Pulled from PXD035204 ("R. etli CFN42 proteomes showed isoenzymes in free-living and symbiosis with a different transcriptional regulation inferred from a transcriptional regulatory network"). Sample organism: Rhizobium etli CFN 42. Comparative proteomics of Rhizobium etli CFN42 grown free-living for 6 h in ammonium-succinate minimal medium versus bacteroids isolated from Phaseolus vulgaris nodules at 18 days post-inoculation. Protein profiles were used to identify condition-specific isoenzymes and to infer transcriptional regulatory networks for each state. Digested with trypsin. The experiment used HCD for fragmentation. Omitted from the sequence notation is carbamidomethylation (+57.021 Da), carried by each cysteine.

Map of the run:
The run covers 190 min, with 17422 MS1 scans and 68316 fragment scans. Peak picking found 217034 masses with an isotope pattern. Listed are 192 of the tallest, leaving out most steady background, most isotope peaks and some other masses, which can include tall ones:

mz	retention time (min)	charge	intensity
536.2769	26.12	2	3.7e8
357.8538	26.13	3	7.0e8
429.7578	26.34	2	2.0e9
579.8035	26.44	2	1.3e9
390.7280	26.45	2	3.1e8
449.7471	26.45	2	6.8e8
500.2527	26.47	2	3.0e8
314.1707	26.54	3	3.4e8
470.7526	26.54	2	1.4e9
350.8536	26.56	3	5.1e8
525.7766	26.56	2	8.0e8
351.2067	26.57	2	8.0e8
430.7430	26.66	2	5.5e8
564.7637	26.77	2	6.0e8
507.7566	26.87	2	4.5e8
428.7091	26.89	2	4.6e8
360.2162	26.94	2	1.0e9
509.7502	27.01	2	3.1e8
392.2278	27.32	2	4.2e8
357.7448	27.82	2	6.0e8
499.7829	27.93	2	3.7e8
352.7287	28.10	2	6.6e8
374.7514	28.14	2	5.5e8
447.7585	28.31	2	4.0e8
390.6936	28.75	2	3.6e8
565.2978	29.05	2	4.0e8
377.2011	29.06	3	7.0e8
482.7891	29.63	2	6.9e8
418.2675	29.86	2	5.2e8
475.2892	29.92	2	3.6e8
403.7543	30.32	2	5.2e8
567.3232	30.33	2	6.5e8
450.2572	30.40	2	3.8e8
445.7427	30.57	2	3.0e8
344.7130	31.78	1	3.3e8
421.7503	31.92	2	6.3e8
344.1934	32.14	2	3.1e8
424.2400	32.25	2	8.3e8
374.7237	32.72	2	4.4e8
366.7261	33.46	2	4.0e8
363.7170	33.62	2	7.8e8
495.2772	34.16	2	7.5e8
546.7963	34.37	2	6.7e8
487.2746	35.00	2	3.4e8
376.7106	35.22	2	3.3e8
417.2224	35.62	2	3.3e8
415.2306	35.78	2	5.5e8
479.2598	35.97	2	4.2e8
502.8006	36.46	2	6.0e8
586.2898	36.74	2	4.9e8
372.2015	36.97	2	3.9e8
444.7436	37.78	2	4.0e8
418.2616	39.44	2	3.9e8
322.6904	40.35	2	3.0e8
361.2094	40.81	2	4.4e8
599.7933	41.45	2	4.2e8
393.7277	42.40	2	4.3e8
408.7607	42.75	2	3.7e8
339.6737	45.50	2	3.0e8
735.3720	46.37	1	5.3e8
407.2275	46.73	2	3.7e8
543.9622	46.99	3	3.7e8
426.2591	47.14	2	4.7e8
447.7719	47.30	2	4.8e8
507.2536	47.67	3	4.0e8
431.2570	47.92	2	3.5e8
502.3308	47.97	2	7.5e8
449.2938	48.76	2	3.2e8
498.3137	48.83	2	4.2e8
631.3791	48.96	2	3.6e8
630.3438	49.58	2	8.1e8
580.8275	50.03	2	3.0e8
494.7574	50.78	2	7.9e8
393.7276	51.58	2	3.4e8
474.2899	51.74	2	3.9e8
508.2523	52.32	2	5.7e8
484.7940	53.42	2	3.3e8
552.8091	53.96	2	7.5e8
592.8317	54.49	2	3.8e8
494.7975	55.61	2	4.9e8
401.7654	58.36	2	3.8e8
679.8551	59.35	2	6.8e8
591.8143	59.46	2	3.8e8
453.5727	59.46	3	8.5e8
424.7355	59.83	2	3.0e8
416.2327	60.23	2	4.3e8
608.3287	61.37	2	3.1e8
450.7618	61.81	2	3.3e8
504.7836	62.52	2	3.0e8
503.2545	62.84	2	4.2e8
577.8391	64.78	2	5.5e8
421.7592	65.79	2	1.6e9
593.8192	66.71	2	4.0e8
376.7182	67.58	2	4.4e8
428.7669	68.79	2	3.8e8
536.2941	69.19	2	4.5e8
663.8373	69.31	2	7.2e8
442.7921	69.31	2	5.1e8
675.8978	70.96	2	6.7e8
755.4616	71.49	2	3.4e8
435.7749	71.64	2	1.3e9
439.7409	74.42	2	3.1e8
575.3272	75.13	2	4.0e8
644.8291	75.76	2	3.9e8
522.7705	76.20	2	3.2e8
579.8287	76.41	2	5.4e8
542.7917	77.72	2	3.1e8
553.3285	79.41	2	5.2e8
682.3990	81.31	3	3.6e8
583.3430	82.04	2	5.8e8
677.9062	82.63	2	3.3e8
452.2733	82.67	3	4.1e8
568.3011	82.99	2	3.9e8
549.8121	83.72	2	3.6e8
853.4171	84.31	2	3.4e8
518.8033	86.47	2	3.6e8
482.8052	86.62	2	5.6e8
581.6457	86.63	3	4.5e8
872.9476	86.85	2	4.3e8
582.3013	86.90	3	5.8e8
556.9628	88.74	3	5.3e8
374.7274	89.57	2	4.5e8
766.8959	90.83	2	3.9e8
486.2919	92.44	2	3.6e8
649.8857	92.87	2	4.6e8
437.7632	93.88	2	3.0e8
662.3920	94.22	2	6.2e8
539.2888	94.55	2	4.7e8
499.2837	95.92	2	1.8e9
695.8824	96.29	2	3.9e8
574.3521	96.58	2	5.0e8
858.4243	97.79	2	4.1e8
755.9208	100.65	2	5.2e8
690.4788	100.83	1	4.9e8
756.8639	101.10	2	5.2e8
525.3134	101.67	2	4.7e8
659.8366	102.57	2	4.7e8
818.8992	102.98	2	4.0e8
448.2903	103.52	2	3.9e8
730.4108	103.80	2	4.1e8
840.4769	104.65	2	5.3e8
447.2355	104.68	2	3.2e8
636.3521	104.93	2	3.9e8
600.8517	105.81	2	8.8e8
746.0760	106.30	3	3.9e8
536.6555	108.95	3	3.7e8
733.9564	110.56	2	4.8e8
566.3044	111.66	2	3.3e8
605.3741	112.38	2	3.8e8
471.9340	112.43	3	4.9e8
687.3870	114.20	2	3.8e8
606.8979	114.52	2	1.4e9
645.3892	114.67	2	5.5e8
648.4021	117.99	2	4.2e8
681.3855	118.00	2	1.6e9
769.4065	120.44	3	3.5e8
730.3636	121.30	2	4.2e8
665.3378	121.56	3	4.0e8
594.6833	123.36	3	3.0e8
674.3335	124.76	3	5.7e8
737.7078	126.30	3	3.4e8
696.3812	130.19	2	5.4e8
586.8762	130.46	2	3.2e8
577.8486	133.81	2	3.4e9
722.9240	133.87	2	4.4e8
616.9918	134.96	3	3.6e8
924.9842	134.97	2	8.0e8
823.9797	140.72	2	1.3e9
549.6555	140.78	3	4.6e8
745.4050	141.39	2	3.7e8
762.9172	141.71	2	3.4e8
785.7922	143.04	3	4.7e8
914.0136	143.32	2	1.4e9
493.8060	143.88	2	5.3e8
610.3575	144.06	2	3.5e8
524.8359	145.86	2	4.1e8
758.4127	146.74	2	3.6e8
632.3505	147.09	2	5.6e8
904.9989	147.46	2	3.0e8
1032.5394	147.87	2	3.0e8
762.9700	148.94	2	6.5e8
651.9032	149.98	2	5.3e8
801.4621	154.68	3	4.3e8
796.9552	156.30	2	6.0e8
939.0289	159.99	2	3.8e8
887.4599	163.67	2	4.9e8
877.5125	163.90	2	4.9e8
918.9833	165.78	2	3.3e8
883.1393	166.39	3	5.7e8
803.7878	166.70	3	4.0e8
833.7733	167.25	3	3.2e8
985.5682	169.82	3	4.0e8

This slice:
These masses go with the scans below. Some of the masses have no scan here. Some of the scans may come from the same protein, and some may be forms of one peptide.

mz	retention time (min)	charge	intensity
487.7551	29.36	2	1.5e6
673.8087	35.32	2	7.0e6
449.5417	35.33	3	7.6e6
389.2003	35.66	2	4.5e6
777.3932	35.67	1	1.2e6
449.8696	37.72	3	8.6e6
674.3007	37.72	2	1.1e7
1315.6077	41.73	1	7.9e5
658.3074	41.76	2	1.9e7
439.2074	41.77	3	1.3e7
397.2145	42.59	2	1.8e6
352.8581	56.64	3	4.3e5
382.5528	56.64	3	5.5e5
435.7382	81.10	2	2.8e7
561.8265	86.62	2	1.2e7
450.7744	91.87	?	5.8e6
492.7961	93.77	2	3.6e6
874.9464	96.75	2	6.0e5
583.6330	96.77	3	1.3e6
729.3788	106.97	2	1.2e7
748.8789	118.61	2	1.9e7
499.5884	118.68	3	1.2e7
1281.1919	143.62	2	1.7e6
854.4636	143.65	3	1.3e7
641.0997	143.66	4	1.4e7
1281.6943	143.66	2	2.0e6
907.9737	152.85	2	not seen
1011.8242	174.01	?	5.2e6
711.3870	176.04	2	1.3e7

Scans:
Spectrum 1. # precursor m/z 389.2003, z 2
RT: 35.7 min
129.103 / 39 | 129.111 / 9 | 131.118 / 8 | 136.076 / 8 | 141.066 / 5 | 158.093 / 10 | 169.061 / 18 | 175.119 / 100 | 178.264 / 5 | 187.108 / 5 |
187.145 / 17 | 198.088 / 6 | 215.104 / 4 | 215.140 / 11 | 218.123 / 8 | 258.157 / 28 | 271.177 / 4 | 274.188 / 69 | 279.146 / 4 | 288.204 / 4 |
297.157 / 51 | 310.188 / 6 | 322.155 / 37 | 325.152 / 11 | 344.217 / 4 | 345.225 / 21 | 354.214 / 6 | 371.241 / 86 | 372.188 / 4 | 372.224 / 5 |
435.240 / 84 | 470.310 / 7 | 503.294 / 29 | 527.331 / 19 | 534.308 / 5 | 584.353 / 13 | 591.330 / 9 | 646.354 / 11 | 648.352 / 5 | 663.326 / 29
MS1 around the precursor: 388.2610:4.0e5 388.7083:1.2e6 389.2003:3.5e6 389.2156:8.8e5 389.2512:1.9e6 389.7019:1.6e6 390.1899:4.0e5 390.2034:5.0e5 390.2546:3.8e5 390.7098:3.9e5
Marked peaks: 175.119 y1, 371.241 y3-CH4SO, 435.240 y3, 322.155 y2, 258.157 y2-CH4SO, 527.331 y5-CH4SO, 169.061 b2-H2O, 584.353 y6-CH4SO, 325.152 b4-H2O, 158.093 y1-NH3, 591.330 y5, 470.310 y4-CH4SO, 534.308 y4, 648.352 y6
Candidate: EGGVLM[Oxidation]R
Confidence: 99%
From: 3,4-dihydroxy-2-butanone 4-phosphate synthase (ribBA, A0AAN1BCW7)

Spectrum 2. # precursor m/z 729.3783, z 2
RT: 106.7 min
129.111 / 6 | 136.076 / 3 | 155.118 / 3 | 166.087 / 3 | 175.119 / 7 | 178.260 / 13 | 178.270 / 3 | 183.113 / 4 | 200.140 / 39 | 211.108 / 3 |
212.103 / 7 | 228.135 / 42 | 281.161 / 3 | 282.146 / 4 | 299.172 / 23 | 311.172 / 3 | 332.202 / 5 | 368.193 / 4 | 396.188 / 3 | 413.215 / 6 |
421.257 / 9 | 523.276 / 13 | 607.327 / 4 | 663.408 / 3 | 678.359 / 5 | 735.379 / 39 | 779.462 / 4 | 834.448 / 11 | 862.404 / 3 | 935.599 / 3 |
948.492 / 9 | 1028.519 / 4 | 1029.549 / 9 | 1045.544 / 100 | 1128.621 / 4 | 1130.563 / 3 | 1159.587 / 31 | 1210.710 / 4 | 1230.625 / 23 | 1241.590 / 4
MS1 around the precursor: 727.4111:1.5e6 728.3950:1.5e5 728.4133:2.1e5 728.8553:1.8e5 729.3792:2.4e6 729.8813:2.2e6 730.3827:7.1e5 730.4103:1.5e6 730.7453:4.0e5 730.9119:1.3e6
Marked peaks: 1045.544 y10, 228.135 b2, 200.140 a2, 735.379 y7, 1159.587 y11, 299.172 b3, 1230.625 y12, 523.276 y10(2+), 834.448 y8, 948.492 y9, 421.257 y3, 212.103 int(NP), 175.119 y1, 413.215 b4, 678.359 y6, 368.193 y7(2+), 607.327 y5, 1028.519 y10-NH3, 282.146 b3-NH3, 311.172 int(PNV), 281.161 b3-H2O, 396.188 b4-NH3, 211.108 b2-NH3
Candidate: NLANPNVGAADFVR
Confidence: 99%
From: 3,4-dihydroxy-2-butanone 4-phosphate synthase (ribBA, A0AAN1BCW7)

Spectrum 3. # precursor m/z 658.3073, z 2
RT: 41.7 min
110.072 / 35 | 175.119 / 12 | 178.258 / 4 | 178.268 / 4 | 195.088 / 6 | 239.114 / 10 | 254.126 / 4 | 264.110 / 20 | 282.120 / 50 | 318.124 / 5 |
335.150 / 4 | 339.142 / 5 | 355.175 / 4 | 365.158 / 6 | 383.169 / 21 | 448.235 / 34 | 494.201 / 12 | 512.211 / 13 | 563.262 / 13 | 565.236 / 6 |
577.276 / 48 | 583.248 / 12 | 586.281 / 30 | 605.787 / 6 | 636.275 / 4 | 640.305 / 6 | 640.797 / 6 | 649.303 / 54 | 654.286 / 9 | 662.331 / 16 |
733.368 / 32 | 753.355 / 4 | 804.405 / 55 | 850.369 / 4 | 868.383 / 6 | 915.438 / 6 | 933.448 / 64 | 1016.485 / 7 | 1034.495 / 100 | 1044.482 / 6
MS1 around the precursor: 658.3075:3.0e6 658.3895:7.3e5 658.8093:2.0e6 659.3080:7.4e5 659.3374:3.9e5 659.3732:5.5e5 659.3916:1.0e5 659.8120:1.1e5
Marked peaks: 1034.495 y9, 933.448 y8, 804.405 y7, 649.303 prec-H2O(2+), 282.120 b3, 577.276 y10-H2O(2+), 110.072 imm(H), 448.235 y3, 733.368 y6, 586.281 y10(2+), 383.169 b4, 264.110 b3-H2O, 662.331 y5, 563.262 y4, 512.211 b5, 494.201 b5-H2O, 175.119 y1, 583.248 b6, 239.114 int(HT), 654.286 b7, 1016.485 y9-H2O, 365.158 b4-H2O, 915.438 y8-H2O, 195.088 int(GH), 565.236 b6-H2O, 868.383 b9, 605.787 y11-H2O(2+), 318.124 y2-NH3, 335.150 y2, 355.175 a4, 753.355 b8, 636.275 b7-H2O, 850.369 b9-H2O, 254.126 a3
Candidate: SGHTEAAVDLCR
Confidence: 99%
From: 3,4-dihydroxy-2-butanone 4-phosphate synthase (ribBA, A0AAN1BCW7)

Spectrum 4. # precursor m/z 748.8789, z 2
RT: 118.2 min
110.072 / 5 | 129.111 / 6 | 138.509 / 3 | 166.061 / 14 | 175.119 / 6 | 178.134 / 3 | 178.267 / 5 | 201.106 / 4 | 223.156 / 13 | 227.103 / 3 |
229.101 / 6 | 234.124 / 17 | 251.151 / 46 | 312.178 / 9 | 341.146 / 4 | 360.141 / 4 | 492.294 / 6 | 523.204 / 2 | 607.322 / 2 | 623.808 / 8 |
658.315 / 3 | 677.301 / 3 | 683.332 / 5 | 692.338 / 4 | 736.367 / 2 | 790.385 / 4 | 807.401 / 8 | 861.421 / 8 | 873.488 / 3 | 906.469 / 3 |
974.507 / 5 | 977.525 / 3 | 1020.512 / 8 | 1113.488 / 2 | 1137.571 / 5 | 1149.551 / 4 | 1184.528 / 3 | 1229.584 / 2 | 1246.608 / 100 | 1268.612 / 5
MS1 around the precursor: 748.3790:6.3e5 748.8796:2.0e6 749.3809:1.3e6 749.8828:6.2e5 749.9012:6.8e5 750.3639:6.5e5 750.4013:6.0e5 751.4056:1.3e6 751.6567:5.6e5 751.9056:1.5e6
Marked peaks: 1246.608 y11, 251.151 b2, 223.156 a2, 623.808 y11(2+), 1020.512 y9, 807.401 y7, 492.294 y4, 175.119 y1, 683.332 y12-H2O(2+), 110.072 imm(H), 341.146 int(PEN), 1149.551 y10, 692.338 y12(2+), 227.103 int(PE), 906.469 y8, 607.322 y5, 1229.584 y11-NH3, 736.367 y6
Candidate: LHPENVAEDLFGR
Confidence: 99%
From: 3,4-dihydroxy-2-butanone 4-phosphate synthase (ribBA, A0AAN1BCW7)

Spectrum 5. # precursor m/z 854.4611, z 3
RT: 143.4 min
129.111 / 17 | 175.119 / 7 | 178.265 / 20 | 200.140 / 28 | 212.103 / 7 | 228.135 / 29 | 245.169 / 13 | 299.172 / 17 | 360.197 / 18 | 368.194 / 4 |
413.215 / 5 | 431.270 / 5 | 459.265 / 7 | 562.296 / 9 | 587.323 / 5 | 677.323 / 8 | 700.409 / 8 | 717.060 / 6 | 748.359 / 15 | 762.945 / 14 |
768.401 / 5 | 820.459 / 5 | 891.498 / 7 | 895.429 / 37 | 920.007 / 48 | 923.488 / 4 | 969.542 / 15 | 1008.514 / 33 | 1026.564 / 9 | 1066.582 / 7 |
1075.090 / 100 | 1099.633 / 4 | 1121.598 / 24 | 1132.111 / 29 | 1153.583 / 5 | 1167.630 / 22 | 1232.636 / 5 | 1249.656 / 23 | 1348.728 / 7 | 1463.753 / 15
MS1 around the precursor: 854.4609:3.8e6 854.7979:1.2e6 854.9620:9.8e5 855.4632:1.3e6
Relative to scan 2, the neutral mass is about 1103.62 Da heavier. Recurring here: that scan's b2, b3, b4 and y1. Moved by the same mass, divided by the ion's charge: that scan's y7(2+) to 920.007 (y17(2+) here), y10(2+) to 1075.090 (y20(2+) here).
Marked peaks: 1075.090 y20(2+), 920.007 y17(2+), 228.135 b2, 1132.111 y21(2+), 200.140 a2, 1167.630 y22(2+), 299.172 b3, 969.542 y18(2+), 762.945 y13(2+), 1026.564 y19(2+), 700.409 y6-H2O, 891.498 y16(2+), 1066.582 y20-NH3(2+), 212.103 int(NP), 175.119 y1, 413.215 b4, 820.459 y14(2+), 368.194 int(PNVG)
Candidate: NLANPNVGAADFVRPGHIFPLVSR
Confidence: 90%
From: 3,4-dihydroxy-2-butanone 4-phosphate synthase (ribBA, A0AAN1BCW7)

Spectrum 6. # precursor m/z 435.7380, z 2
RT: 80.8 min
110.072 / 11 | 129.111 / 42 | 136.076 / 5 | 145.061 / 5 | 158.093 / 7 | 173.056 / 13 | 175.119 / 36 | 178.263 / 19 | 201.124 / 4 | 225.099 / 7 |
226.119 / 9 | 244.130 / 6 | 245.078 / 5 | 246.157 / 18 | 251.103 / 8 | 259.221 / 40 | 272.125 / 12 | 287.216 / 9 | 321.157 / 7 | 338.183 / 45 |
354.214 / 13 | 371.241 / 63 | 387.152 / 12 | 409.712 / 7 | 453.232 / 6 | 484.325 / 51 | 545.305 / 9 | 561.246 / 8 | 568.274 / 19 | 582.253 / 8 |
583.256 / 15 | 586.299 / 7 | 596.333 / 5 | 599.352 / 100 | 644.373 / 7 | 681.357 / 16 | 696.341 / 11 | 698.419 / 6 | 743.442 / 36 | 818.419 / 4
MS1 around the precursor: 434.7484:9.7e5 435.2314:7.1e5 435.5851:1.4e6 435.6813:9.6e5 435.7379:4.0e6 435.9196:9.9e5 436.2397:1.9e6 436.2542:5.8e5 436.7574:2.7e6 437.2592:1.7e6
Marked peaks: 599.352 y5, 371.241 y3, 484.325 y4, 175.119 y1, 354.214 y3-NH3, 173.056 b2, 387.152 b4, 272.125 b3, 158.093 y1-NH3, 244.130 a3, 698.419 y6, 145.061 a2
Candidate: DGVDIPVR
Confidence: 99%
From: 3,4-dihydroxy-2-butanone 4-phosphate synthase (ribBA, A0AAN1BCW7)

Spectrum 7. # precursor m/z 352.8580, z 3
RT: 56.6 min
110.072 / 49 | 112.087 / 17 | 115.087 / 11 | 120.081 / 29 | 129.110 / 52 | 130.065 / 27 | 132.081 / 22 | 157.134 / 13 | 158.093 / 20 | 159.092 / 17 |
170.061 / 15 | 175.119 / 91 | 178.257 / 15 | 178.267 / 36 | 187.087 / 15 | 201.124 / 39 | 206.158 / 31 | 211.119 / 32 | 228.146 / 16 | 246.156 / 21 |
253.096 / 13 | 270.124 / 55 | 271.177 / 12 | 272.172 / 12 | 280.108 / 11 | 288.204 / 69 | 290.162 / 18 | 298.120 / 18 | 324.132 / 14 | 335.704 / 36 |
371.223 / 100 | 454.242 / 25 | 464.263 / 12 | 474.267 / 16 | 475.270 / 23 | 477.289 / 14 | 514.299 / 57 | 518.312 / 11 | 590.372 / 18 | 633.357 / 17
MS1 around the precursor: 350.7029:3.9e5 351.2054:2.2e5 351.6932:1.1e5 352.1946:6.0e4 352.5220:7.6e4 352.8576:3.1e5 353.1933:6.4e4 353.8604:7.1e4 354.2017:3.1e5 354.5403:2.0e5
Marked peaks: 371.223 y6(2+), 175.119 y1, 288.204 y2, 514.299 y4, 335.704 y5(2+), 454.242 int(ARPE), 158.093 y1-NH3, 298.120 b2-H2O, 112.087 imm(R-NH3), 159.092 imm(W), 271.177 y2-NH3, 464.263 y7(2+)
Candidate: EWARPEIR
Confidence: 99%
From: Probable acetyltransferase protein (RHE_CH02106, Q2K8E6)

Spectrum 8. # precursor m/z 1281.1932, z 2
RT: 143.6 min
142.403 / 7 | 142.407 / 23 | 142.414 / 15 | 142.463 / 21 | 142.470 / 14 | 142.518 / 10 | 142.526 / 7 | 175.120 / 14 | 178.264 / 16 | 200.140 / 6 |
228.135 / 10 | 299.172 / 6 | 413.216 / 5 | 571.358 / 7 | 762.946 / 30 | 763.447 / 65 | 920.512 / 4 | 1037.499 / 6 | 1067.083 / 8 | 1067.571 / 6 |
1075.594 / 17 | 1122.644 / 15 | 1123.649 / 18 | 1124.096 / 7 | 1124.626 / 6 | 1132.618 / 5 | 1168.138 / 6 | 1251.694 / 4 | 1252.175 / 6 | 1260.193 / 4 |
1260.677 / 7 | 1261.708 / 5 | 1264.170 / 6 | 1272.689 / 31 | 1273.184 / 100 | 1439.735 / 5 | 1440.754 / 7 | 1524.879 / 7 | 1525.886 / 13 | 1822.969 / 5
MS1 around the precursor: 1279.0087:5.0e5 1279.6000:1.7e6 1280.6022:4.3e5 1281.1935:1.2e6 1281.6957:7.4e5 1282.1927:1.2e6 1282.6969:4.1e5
Same neutral mass as scan 5, in a different charge state and at about the same time. The peaks in common include that scan's b2, b3, b4, y1 and y13(2+).
Marked peaks: 1272.689 prec-NH3(2+), 762.946 y13(2+), 1123.649 y10 M+1, 1122.644 y10, 175.120 y1, 228.135 b2, 571.358 y5, 1524.879 y13, 1037.499 b11, 200.140 a2, 299.172 b3, 1439.735 b14, 413.216 b4, 1261.708 y11-NH3
Candidate: NLANPNVGAADFVRPGHIFPLVSR
Confidence: 90%
From: 3,4-dihydroxy-2-butanone 4-phosphate synthase (ribBA, A0AAN1BCW7)

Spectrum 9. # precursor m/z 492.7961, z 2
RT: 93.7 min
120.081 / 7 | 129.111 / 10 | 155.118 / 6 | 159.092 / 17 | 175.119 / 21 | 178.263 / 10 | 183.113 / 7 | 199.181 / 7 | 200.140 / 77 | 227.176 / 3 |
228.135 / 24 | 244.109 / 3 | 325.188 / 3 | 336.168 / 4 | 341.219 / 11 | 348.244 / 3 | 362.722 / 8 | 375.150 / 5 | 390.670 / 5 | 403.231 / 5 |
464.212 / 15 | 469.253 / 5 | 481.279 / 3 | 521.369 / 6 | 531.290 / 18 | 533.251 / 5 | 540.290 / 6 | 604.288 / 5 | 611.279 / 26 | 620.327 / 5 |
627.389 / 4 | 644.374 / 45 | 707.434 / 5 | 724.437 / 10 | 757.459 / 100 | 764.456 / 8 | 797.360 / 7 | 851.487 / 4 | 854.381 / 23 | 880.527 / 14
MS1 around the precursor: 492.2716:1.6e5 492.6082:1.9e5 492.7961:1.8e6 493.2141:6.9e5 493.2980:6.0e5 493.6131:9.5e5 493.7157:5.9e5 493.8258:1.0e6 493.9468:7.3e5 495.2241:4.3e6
Marked peaks: 757.459 y6, 200.140 a2, 644.374 y5, 228.135 b2, 175.119 y1, 531.290 y4, 341.219 b3, 199.181 int(IL-CO), 403.231 y3, 227.176 int(IL)
Candidate: NILLQVER
Confidence: 99%
From: Probable hydrolase phosphatase protein (RHE_CH00986, Q2KBI9)

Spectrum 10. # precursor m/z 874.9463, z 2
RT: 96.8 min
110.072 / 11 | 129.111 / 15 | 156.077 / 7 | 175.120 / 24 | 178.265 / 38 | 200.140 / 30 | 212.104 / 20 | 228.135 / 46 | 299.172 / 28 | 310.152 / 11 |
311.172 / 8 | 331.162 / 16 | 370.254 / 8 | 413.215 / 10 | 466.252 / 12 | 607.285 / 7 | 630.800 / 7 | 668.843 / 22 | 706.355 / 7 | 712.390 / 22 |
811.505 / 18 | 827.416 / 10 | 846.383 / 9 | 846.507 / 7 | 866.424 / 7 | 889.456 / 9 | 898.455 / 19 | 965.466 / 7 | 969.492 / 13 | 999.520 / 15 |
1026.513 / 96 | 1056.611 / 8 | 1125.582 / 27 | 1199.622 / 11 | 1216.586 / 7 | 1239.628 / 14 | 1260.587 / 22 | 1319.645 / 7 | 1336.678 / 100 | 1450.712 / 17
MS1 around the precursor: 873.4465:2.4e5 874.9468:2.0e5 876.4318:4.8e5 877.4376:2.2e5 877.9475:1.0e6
Compared with scan 2, the neutral mass is about 291.14 Da heavier. The peaks in common include scan 2's b2, b3 and b4. Moved by the same mass: scan 2's y1 to 466.252 (y4 here), y3 to 712.390 (y6 here), y5 to 898.455 (y8 here), y6 to 969.492 (y9 here), y7 to 1026.513 (y10 here).
Marked peaks: 1336.678 y13, 1026.513 y10, 228.135 b2, 200.140 a2, 299.172 b3, 1125.582 y11, 712.390 y6, 668.843 y13(2+), 212.104 int(NP), 898.455 y8, 1450.712 y14, 1239.628 y12, 969.492 y9, 466.252 y4, 110.072 imm(H), 310.152 y3, 413.215 b4, 827.416 y7, 311.172 int(PNV), 156.077 y1, 607.285 b6-NH3, 1319.645 y13-NH3, 706.355 b7-NH3
Candidate: NLANPNVGAADFVRPGH
Confidence: 99%
From: 3,4-dihydroxy-2-butanone 4-phosphate synthase (ribBA, A0AAN1BCW7)

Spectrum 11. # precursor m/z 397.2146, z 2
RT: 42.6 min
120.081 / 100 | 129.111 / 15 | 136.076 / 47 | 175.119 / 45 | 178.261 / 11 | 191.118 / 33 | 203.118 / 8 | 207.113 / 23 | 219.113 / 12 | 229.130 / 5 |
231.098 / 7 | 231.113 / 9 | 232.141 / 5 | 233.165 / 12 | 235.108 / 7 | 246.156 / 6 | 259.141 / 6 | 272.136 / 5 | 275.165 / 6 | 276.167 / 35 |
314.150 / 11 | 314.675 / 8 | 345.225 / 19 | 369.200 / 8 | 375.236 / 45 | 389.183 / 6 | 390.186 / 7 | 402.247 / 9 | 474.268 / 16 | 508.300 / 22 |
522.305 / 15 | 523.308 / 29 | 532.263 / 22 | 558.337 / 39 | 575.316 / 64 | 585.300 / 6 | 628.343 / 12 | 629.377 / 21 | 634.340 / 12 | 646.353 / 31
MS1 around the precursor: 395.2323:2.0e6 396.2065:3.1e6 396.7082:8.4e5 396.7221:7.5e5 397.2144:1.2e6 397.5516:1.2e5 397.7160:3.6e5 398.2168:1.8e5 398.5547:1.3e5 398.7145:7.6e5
Marked peaks: 120.081 imm(F), 575.316 y5, 175.119 y1, 191.118 a2, 646.353 y6, 345.225 y3, 474.268 y4, 219.113 b2, 628.343 y6-H2O, 314.675 y6-H2O(2+), 231.098 int(TE), 246.156 y2, 229.130 y2-NH3
Candidate: FATEVAR
Confidence: 99%
From: Probable sulfate ABC transporter, permease protein (RHE_CH01065, Q2KBB3)

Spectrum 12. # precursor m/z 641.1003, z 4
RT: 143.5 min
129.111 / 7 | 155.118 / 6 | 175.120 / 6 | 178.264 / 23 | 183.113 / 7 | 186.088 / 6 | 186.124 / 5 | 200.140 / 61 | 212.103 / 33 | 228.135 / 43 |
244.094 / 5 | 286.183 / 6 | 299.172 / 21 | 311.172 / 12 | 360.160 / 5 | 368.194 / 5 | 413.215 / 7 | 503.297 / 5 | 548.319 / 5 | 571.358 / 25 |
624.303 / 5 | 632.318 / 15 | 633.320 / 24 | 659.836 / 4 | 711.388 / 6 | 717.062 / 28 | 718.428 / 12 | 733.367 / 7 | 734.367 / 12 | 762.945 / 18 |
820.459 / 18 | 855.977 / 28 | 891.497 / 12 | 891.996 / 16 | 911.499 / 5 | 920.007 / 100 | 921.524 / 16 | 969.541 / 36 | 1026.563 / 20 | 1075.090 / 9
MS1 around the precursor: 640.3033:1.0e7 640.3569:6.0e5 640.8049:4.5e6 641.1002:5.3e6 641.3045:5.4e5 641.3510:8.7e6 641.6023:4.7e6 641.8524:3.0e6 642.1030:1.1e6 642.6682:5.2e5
Same neutral mass as scan 8, in a different charge state and at about the same time. Shared peaks include scan 8's b2, b3, b4, y1, y5 and y13(2+).
Marked peaks: 920.007 y17(2+), 200.140 a2, 228.135 b2, 969.541 y18(2+), 212.103 int(NP), 717.062 y20(3+), 855.977 y15(2+), 571.358 y5, 299.172 b3, 1026.563 y19(2+), 762.945 y13(2+), 820.459 y14(2+), 891.996 y16(2+) M+1, 891.497 y16(2+), 311.172 int(PNV), 718.428 y6, 1075.090 y20(2+), 413.215 b4, 175.120 y1, 286.183 y5(2+), 186.088 int(AN), 368.194 int(PNVG), 911.499 y17-NH3(2+)
Candidate: NLANPNVGAADFVRPGHIFPLVSR
Confidence: 99%
From: 3,4-dihydroxy-2-butanone 4-phosphate synthase (ribBA, A0AAN1BCW7)

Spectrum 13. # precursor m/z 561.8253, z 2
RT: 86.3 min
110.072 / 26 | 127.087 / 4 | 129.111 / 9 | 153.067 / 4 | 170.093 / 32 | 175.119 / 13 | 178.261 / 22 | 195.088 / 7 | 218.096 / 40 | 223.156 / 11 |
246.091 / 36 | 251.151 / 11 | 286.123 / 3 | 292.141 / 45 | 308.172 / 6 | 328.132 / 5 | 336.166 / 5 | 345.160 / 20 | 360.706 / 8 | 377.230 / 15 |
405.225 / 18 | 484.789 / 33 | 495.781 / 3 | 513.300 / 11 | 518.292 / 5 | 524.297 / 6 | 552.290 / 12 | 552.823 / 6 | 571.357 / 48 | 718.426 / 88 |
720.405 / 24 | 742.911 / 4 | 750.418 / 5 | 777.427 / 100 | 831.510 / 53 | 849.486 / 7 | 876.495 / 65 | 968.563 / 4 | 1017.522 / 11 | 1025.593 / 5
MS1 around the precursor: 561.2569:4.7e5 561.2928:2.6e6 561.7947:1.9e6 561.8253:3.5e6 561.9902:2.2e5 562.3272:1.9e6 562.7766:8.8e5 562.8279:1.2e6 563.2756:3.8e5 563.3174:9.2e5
Against scan 12, the neutral mass is about 1438.74 Da lighter. Recurring here: scan 12's y1, y5 and y6.
Marked peaks: 718.426 y6, 831.510 y7, 571.357 y5, 292.141 b3, 484.789 y8(2+), 110.072 imm(H), 405.225 b4, 377.230 a4, 175.119 y1, 552.290 b5, 251.151 int(HI), 513.300 y9(2+), 223.156 int(HI-CO), 195.088 int(GH), 552.823 prec-H2O(2+), 524.297 a5, 308.172 int(GHI), 1025.593 y9, 968.563 y8, 127.087 a2
Candidate: PGHIFPLVSR
Confidence: 99%
From: 3,4-dihydroxy-2-butanone 4-phosphate synthase (ribBA, A0AAN1BCW7)

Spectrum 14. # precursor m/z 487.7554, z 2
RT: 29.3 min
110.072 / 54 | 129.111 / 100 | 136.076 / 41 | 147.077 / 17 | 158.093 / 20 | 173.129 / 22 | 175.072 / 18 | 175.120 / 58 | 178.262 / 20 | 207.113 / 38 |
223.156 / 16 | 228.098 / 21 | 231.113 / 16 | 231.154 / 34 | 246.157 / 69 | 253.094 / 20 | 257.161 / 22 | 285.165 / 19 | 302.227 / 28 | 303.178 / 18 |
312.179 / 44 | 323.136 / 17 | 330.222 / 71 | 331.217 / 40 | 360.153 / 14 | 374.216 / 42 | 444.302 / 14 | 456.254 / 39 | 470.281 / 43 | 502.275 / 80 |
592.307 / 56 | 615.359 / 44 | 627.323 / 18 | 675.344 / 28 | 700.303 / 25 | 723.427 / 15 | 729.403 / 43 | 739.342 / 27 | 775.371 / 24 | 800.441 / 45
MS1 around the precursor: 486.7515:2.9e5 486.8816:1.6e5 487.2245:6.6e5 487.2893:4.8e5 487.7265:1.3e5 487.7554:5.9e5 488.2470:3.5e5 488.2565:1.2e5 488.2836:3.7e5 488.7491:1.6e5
Marked peaks: 502.275 y5, 246.157 y2, 175.120 y1, 800.441 y8, 615.359 y6, 729.403 y7, 374.216 y4, 228.098 b3-H2O, 158.093 y1-NH3, 303.178 y3, 175.072 b2, 147.077 a2, 360.153 b4
Candidate: SSANIQAGAR
Confidence: 99%
From: Probable sulfate ABC transporter, permease protein (RHE_CH01065, Q2KBB3)

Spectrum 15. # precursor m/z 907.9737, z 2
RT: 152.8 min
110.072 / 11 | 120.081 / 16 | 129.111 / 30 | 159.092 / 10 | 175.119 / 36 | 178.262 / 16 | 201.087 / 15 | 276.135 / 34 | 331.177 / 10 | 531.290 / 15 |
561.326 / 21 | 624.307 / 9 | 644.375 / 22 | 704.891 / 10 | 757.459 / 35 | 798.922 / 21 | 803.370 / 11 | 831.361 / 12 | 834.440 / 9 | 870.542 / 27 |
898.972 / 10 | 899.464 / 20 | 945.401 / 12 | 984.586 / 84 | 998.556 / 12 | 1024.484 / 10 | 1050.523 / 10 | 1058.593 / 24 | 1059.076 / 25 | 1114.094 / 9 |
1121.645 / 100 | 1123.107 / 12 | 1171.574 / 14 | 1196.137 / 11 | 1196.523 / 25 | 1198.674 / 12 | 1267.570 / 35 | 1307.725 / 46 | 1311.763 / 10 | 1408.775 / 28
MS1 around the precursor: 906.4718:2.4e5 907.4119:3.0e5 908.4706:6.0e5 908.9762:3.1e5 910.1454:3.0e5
Relative to scan 9, this peptide measures about 830.36 Da heavier. Shared peaks include that scan's y1, y4, y5 and y6. Shifted by that mass: scan 9's b3 to 1171.574 (b10 here).
Marked peaks: 1121.645 y9, 984.586 y8, 1307.725 y10, 175.119 y1, 757.459 y6, 276.135 b3, 1408.775 y11, 870.542 y7, 644.375 y5, 561.326 y9(2+), 798.922 y13(2+), 899.464 prec-NH3(2+), 120.081 imm(F), 531.290 y4, 1171.574 b10, 945.401 b8, 831.361 b7, 803.370 a7, 110.072 imm(H), 898.972 prec-H2O(2+), 159.092 imm(W), 704.891 y11(2+), 834.440 y14(2+)
Candidate: FAGMTWHNILLQVER
Confidence: 99%
From: Probable hydrolase phosphatase protein (RHE_CH00986, Q2KBI9)

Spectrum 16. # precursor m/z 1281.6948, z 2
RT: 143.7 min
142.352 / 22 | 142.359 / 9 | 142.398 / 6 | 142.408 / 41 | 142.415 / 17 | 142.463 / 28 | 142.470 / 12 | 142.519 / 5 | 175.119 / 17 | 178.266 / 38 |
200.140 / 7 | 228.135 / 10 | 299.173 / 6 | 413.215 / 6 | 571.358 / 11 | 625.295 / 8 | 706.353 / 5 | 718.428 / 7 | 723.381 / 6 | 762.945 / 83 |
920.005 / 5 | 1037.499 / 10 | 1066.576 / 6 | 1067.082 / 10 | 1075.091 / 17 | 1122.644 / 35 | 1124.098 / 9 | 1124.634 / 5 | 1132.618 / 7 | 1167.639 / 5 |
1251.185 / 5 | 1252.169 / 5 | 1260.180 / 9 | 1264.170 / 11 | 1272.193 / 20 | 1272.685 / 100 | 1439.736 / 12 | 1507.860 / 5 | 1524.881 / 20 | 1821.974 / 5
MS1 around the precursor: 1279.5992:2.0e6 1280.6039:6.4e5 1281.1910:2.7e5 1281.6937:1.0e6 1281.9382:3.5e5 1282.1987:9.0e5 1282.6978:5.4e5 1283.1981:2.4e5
Marked peaks: 1272.685 prec-NH3(2+), 762.945 y13(2+), 1122.644 y10, 1524.881 y13, 1272.193 prec-H2O(2+), 175.119 y1, 1075.091 y20(2+), 1439.736 b14, 571.358 y5, 1067.082 y20-NH3(2+) M+1, 228.135 b2, 1037.499 b11, 718.428 y6, 200.140 a2, 299.173 b3, 723.381 b7, 1066.576 y20-NH3(2+), 413.215 b4, 1167.639 y22(2+), 920.005 y17(2+), 1821.974 y17-NH3, 1507.860 y13-NH3, 706.353 b7-NH3
Candidate: NLANPNVGAADFVRPGHIFPLVSR picked at isotope +1
Confidence: 90%
From: 3,4-dihydroxy-2-butanone 4-phosphate synthase (ribBA, A0AAN1BCW7)

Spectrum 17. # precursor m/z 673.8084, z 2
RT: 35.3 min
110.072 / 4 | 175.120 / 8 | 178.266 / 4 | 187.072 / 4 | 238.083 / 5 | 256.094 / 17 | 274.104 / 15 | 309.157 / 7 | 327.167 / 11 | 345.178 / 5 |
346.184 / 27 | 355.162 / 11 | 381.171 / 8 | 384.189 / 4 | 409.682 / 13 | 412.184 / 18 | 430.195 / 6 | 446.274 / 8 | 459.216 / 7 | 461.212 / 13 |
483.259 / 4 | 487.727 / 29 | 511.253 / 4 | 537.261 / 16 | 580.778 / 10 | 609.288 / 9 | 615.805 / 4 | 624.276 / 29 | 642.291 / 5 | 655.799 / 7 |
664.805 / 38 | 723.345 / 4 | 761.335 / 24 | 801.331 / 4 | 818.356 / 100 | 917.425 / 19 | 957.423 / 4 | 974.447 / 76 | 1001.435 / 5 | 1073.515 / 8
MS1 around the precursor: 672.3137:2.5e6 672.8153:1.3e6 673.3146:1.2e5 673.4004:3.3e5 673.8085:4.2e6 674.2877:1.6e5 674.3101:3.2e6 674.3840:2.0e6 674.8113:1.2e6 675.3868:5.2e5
Marked peaks: 818.356 y7, 974.447 y9, 664.805 prec-H2O(2+), 487.727 y9(2+), 624.276 y5, 346.184 y3, 761.335 y6, 917.425 y8, 412.184 b5-H2O, 256.094 b3-H2O, 537.261 y10(2+), 274.104 b3, 461.212 y4, 409.682 y7(2+), 355.162 b4-H2O, 580.778 y11(2+), 609.288 y12(2+), 381.171 y6(2+), 175.120 y1, 1073.515 y10, 459.216 y8(2+), 430.195 b5, 1001.435 b10, 723.345 b8, 187.072 b2, 801.331 y7-NH3, 511.253 b6-H2O, 957.423 y9-NH3, 110.072 imm(H)
Candidate: EGSVGVGHYDNGR
Confidence: 99%
From: 3,4-dihydroxy-2-butanone 4-phosphate synthase (ribBA, A0AAN1BCW7)

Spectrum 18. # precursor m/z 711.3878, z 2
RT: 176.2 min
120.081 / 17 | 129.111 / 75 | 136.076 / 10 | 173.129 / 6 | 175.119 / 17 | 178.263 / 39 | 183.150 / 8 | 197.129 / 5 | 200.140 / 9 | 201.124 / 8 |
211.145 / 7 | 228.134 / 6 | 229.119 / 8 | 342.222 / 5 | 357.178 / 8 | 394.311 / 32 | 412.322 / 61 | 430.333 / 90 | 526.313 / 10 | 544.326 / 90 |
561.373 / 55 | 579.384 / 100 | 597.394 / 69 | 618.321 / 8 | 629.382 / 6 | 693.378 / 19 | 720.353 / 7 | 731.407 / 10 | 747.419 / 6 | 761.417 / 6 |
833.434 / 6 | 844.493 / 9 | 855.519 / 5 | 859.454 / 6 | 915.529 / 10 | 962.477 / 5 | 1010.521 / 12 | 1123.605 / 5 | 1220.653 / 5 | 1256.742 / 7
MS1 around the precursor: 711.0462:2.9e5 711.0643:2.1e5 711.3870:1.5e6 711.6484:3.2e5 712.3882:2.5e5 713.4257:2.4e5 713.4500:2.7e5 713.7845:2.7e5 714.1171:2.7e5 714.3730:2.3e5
Marked peaks: nothing assigned
Candidate: none found

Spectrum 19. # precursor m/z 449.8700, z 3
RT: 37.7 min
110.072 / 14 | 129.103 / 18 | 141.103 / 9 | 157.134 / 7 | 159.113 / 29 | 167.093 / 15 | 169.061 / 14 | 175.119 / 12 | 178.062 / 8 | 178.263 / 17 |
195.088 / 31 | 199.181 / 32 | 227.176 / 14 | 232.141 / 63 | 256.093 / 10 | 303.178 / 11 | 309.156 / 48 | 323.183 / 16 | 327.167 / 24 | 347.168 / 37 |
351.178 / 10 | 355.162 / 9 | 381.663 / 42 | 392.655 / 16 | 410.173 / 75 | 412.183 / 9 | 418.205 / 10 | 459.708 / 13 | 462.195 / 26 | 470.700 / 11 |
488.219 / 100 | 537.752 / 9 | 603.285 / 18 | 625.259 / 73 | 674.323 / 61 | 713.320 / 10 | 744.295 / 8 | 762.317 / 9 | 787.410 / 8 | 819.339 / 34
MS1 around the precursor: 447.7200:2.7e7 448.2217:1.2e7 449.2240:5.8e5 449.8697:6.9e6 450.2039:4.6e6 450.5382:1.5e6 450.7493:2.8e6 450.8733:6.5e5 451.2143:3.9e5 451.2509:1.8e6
Against scan 17, this peptide measures about 0.99 Da heavier. The peaks in common include that scan's y1. Shifted by that mass, divided by the ion's charge: that scan's y3 to 347.168, y4 to 462.195, y5 to 625.259, y6 to 762.317, y6(2+) to 381.663.
Marked peaks: 488.219 y9(2+), 410.173 y7(2+), 625.259 y5, 232.141 y2, 381.663 y6(2+), 347.168 y3, 819.339 y7, 195.088 int(GH), 462.195 y4, 167.093 int(GH-CO), 110.072 imm(H), 169.061 b2-H2O, 459.708 y8(2+), 175.119 y1, 256.093 b3-H2O, 351.178 int(GVGH), 762.317 y6, 537.752 y10(2+), 355.162 b4-H2O, 412.183 b5-H2O
Candidate: EGSVGVGHYDN[Deamidated]GR
Confidence: 99%
From: 3,4-dihydroxy-2-butanone 4-phosphate synthase (ribBA, A0AAN1BCW7)

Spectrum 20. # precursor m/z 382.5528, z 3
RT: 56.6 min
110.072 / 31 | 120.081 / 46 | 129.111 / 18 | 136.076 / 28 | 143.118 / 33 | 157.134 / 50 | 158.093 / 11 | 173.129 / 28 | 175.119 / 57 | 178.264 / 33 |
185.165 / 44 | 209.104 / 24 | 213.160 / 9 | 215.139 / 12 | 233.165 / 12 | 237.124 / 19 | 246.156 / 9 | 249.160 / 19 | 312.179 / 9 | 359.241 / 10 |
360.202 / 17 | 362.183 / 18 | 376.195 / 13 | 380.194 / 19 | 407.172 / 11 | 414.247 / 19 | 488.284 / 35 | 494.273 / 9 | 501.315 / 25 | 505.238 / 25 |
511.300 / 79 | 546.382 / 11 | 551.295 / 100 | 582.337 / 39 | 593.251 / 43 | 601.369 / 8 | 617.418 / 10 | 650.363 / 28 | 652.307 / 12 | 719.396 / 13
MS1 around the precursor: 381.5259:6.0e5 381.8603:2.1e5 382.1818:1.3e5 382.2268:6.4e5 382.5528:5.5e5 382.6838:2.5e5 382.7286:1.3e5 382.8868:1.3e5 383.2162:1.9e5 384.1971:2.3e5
Marked peaks: 511.300 y5, 175.119 y1, 157.134 a2, 582.337 y6, 110.072 imm(H), 380.194 int(EIH), 414.247 y4, 362.183 int(EIH-H2O), 360.202 y7(2+), 719.396 y7, 158.093 y1-NH3, 494.273 y5-NH3, 246.156 y2
Candidate: AIEIHAPPAAR
Confidence: 99%
From: Probable sulfate ABC transporter, permease protein (RHE_CH01065, Q2KBB3)

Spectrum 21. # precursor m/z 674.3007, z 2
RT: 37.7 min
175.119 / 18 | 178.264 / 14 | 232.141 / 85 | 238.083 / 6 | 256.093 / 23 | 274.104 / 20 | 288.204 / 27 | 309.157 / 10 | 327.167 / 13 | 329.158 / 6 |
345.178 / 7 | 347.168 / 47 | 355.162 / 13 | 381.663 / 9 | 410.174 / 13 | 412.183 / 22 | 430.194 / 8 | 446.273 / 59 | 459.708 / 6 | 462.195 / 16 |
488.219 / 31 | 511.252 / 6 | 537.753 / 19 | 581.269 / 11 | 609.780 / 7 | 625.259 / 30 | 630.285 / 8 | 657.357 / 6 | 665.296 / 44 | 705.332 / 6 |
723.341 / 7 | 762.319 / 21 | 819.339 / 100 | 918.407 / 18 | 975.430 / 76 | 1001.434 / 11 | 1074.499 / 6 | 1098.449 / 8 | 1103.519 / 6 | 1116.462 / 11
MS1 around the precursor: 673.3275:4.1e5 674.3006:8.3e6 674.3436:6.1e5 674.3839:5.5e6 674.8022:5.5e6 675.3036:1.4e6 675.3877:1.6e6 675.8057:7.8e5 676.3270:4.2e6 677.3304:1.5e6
Same neutral mass as scan 19, at another charge and at about the same time. Recurring here: scan 19's y5, y6, y6(2+), y7, y7(2+), y8(2+), y9(2+) and y10(2+).
Marked peaks: 819.339 y7, 232.141 y2, 975.430 y9, 347.168 y3, 665.296 prec-H2O(2+), 488.219 y9(2+), 625.259 y5, 256.093 b3-H2O, 412.183 b5-H2O, 762.319 y6, 274.104 b3, 537.753 y10(2+), 175.119 y1, 918.407 y8, 462.195 y4, 355.162 b4-H2O, 410.174 y7(2+), 1116.462 b11, 581.269 y11(2+), 1001.434 b10, 381.663 y6(2+), 1098.449 b11-H2O, 430.194 b5, 609.780 y12(2+), 723.341 b8, 511.252 b6-H2O, 1074.499 y10, 705.332 b8-H2O, 459.708 y8(2+), 329.158 y3-H2O
Candidate: EGSVGVGHYDN[Deamidated]GR
Confidence: 99%
From: 3,4-dihydroxy-2-butanone 4-phosphate synthase (ribBA, A0AAN1BCW7)

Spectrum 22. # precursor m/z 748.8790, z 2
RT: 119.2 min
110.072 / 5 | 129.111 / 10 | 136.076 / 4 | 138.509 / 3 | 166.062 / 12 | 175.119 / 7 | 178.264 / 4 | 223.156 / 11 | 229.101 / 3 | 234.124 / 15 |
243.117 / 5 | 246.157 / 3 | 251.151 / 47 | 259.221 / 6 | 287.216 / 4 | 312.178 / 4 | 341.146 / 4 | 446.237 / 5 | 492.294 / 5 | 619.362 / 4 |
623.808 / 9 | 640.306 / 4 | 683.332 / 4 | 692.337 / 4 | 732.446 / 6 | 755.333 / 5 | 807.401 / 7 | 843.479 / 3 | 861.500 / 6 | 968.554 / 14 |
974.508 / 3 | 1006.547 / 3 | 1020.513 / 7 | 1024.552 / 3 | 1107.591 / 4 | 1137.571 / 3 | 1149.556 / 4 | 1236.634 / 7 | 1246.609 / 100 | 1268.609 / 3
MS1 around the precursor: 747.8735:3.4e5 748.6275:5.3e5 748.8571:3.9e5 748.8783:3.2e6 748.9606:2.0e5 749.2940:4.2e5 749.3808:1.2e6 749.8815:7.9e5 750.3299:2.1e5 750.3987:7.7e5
Same precursor as scan 4. The peaks in common include scan 4's y1, y4, y7, y9, y10, y11, y11(2+) and y12(2+).
Marked peaks: 1246.609 y11, 251.151 b2, 223.156 a2, 623.808 y11(2+), 1020.513 y9, 807.401 y7, 175.119 y1, 492.294 y4, 110.072 imm(H), 692.337 y12(2+), 683.332 y12-H2O(2+), 1149.556 y10, 341.146 int(PEN)
Candidate: LHPENVAEDLFGR
Confidence: 99%
From: 3,4-dihydroxy-2-butanone 4-phosphate synthase (ribBA, A0AAN1BCW7)

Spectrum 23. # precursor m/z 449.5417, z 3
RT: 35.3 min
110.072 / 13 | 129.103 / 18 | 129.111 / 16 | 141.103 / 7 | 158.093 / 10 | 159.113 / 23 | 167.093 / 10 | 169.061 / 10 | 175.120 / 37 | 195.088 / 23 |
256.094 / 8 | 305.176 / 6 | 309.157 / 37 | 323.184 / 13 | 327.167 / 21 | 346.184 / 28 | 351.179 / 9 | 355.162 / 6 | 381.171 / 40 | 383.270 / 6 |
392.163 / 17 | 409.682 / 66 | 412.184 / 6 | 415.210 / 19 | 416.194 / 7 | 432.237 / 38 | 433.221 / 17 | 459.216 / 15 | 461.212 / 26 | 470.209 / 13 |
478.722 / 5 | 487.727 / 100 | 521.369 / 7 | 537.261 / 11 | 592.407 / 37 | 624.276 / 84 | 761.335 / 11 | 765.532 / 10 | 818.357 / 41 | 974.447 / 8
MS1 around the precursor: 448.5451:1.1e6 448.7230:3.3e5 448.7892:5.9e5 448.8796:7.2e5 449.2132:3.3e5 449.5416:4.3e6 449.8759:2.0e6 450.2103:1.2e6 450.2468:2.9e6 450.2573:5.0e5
The same neutral mass as scan 17, at another charge and at about the same time. Shared peaks include scan 17's y6, y6(2+), y7, y7(2+), y8(2+), y9, y9(2+) and y10(2+).
Marked peaks: 487.727 y9(2+), 624.276 y5, 409.682 y7(2+), 818.357 y7, 381.171 y6(2+), 175.120 y1, 346.184 y3, 461.212 y4, 195.088 int(GH), 459.216 y8(2+), 110.072 imm(H), 761.335 y6, 537.261 y10(2+), 158.093 y1-NH3, 169.061 b2-H2O, 167.093 int(GH-CO), 351.179 int(GVGH), 256.094 b3-H2O, 974.447 y9, 412.184 b5-H2O, 355.162 b4-H2O, 478.722 y9-H2O(2+)
Candidate: EGSVGVGHYDNGR
Confidence: 99%
From: 3,4-dihydroxy-2-butanone 4-phosphate synthase (ribBA, A0AAN1BCW7)

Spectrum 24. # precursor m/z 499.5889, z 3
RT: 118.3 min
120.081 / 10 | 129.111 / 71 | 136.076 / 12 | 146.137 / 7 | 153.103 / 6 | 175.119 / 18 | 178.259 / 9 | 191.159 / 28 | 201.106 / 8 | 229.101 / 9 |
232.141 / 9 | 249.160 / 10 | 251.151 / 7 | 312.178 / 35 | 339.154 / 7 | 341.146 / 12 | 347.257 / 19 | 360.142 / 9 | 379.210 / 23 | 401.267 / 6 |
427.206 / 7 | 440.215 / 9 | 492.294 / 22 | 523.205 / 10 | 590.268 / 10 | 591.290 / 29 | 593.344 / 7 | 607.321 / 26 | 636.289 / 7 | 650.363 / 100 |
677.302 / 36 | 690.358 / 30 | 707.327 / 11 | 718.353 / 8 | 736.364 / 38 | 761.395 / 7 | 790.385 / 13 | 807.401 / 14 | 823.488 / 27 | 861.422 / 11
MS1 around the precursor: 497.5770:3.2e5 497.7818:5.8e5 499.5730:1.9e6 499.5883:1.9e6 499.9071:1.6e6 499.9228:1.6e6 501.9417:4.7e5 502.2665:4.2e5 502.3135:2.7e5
Same neutral mass as scan 22, at another charge. Shared peaks include that scan's b2, y1, y4 and y7.
Marked peaks: 736.364 y6, 690.358 b6, 591.290 b5, 607.321 y5, 379.210 y3, 492.294 y4, 175.119 y1, 807.401 y7, 341.146 int(PEN), 120.081 imm(F), 232.141 y2, 440.215 int(PENV), 718.353 y6-H2O, 251.151 b2, 761.395 b7
Candidate: LHPENVAEDLFGR
Confidence: 99%
From: 3,4-dihydroxy-2-butanone 4-phosphate synthase (ribBA, A0AAN1BCW7)

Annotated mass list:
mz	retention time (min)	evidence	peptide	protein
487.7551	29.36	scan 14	SSANIQAGAR	Probable sulfate ABC transporter, permease protein (Q2KBB3)
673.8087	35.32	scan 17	EGSVGVGHYDNGR	ribBA
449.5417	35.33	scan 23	EGSVGVGHYDNGR	ribBA
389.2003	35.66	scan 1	EGGVLM[Oxidation]R	ribBA
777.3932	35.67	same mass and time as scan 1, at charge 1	EGGVLM[Oxidation]R	ribBA
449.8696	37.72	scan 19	EGSVGVGHYDN[Deamidated]GR	ribBA
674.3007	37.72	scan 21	EGSVGVGHYDN[Deamidated]GR	ribBA
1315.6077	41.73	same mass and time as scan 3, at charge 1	SGHTEAAVDLCR	ribBA
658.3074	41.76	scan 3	SGHTEAAVDLCR	ribBA
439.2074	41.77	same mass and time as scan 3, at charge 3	SGHTEAAVDLCR	ribBA
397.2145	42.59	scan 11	FATEVAR	Probable sulfate ABC transporter, permease protein (Q2KBB3)
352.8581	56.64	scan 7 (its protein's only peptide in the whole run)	EWARPEIR	Probable acetyltransferase protein (Q2K8E6) (rests on one peptide)
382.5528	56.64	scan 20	AIEIHAPPAAR	Probable sulfate ABC transporter, permease protein (Q2KBB3)
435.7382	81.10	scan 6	DGVDIPVR	ribBA
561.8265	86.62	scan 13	PGHIFPLVSR	ribBA
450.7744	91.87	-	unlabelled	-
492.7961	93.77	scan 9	NILLQVER	Probable hydrolase phosphatase protein (Q2KBI9)
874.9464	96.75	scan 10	NLANPNVGAADFVRPGH	ribBA
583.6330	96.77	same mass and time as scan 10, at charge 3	NLANPNVGAADFVRPGH	ribBA
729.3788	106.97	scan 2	NLANPNVGAADFVR	ribBA
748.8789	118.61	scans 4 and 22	LHPENVAEDLFGR	ribBA
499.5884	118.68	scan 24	LHPENVAEDLFGR	ribBA
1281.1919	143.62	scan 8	NLANPNVGAADFVRPGHIFPLVSR	ribBA
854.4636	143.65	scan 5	NLANPNVGAADFVRPGHIFPLVSR	ribBA
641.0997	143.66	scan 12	NLANPNVGAADFVRPGHIFPLVSR	ribBA
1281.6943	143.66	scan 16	NLANPNVGAADFVRPGHIFPLVSR picked at isotope +1	ribBA
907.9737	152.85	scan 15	FAGMTWHNILLQVER	Probable hydrolase phosphatase protein (Q2KBI9)
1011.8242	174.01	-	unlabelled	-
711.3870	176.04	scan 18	unlabelled	-

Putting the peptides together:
- Scans 1, 2, 3, 4, 5, 6, 8, 10, 12, 13, 16, 17, 19, 21, 22, 23 and 24: 9 peptides of 3,4-dihydroxy-2-butanone 4-phosphate synthase (ribBA, A0AAN1BCW7). These scans cover residues 112-154, 247-267 and 291-303 of its 367 residues.
- Scans 9 and 15: 2 peptides of Probable hydrolase phosphatase protein (RHE_CH00986, Q2KBI9). These scans cover residues 46-60 of its 229 residues.
- Scans 11, 14 and 20: 3 peptides of Probable sulfate ABC transporter, permease protein (RHE_CH01065, Q2KBB3). These scans cover residues 305-314, 483-493 and 504-510 of its 510 residues.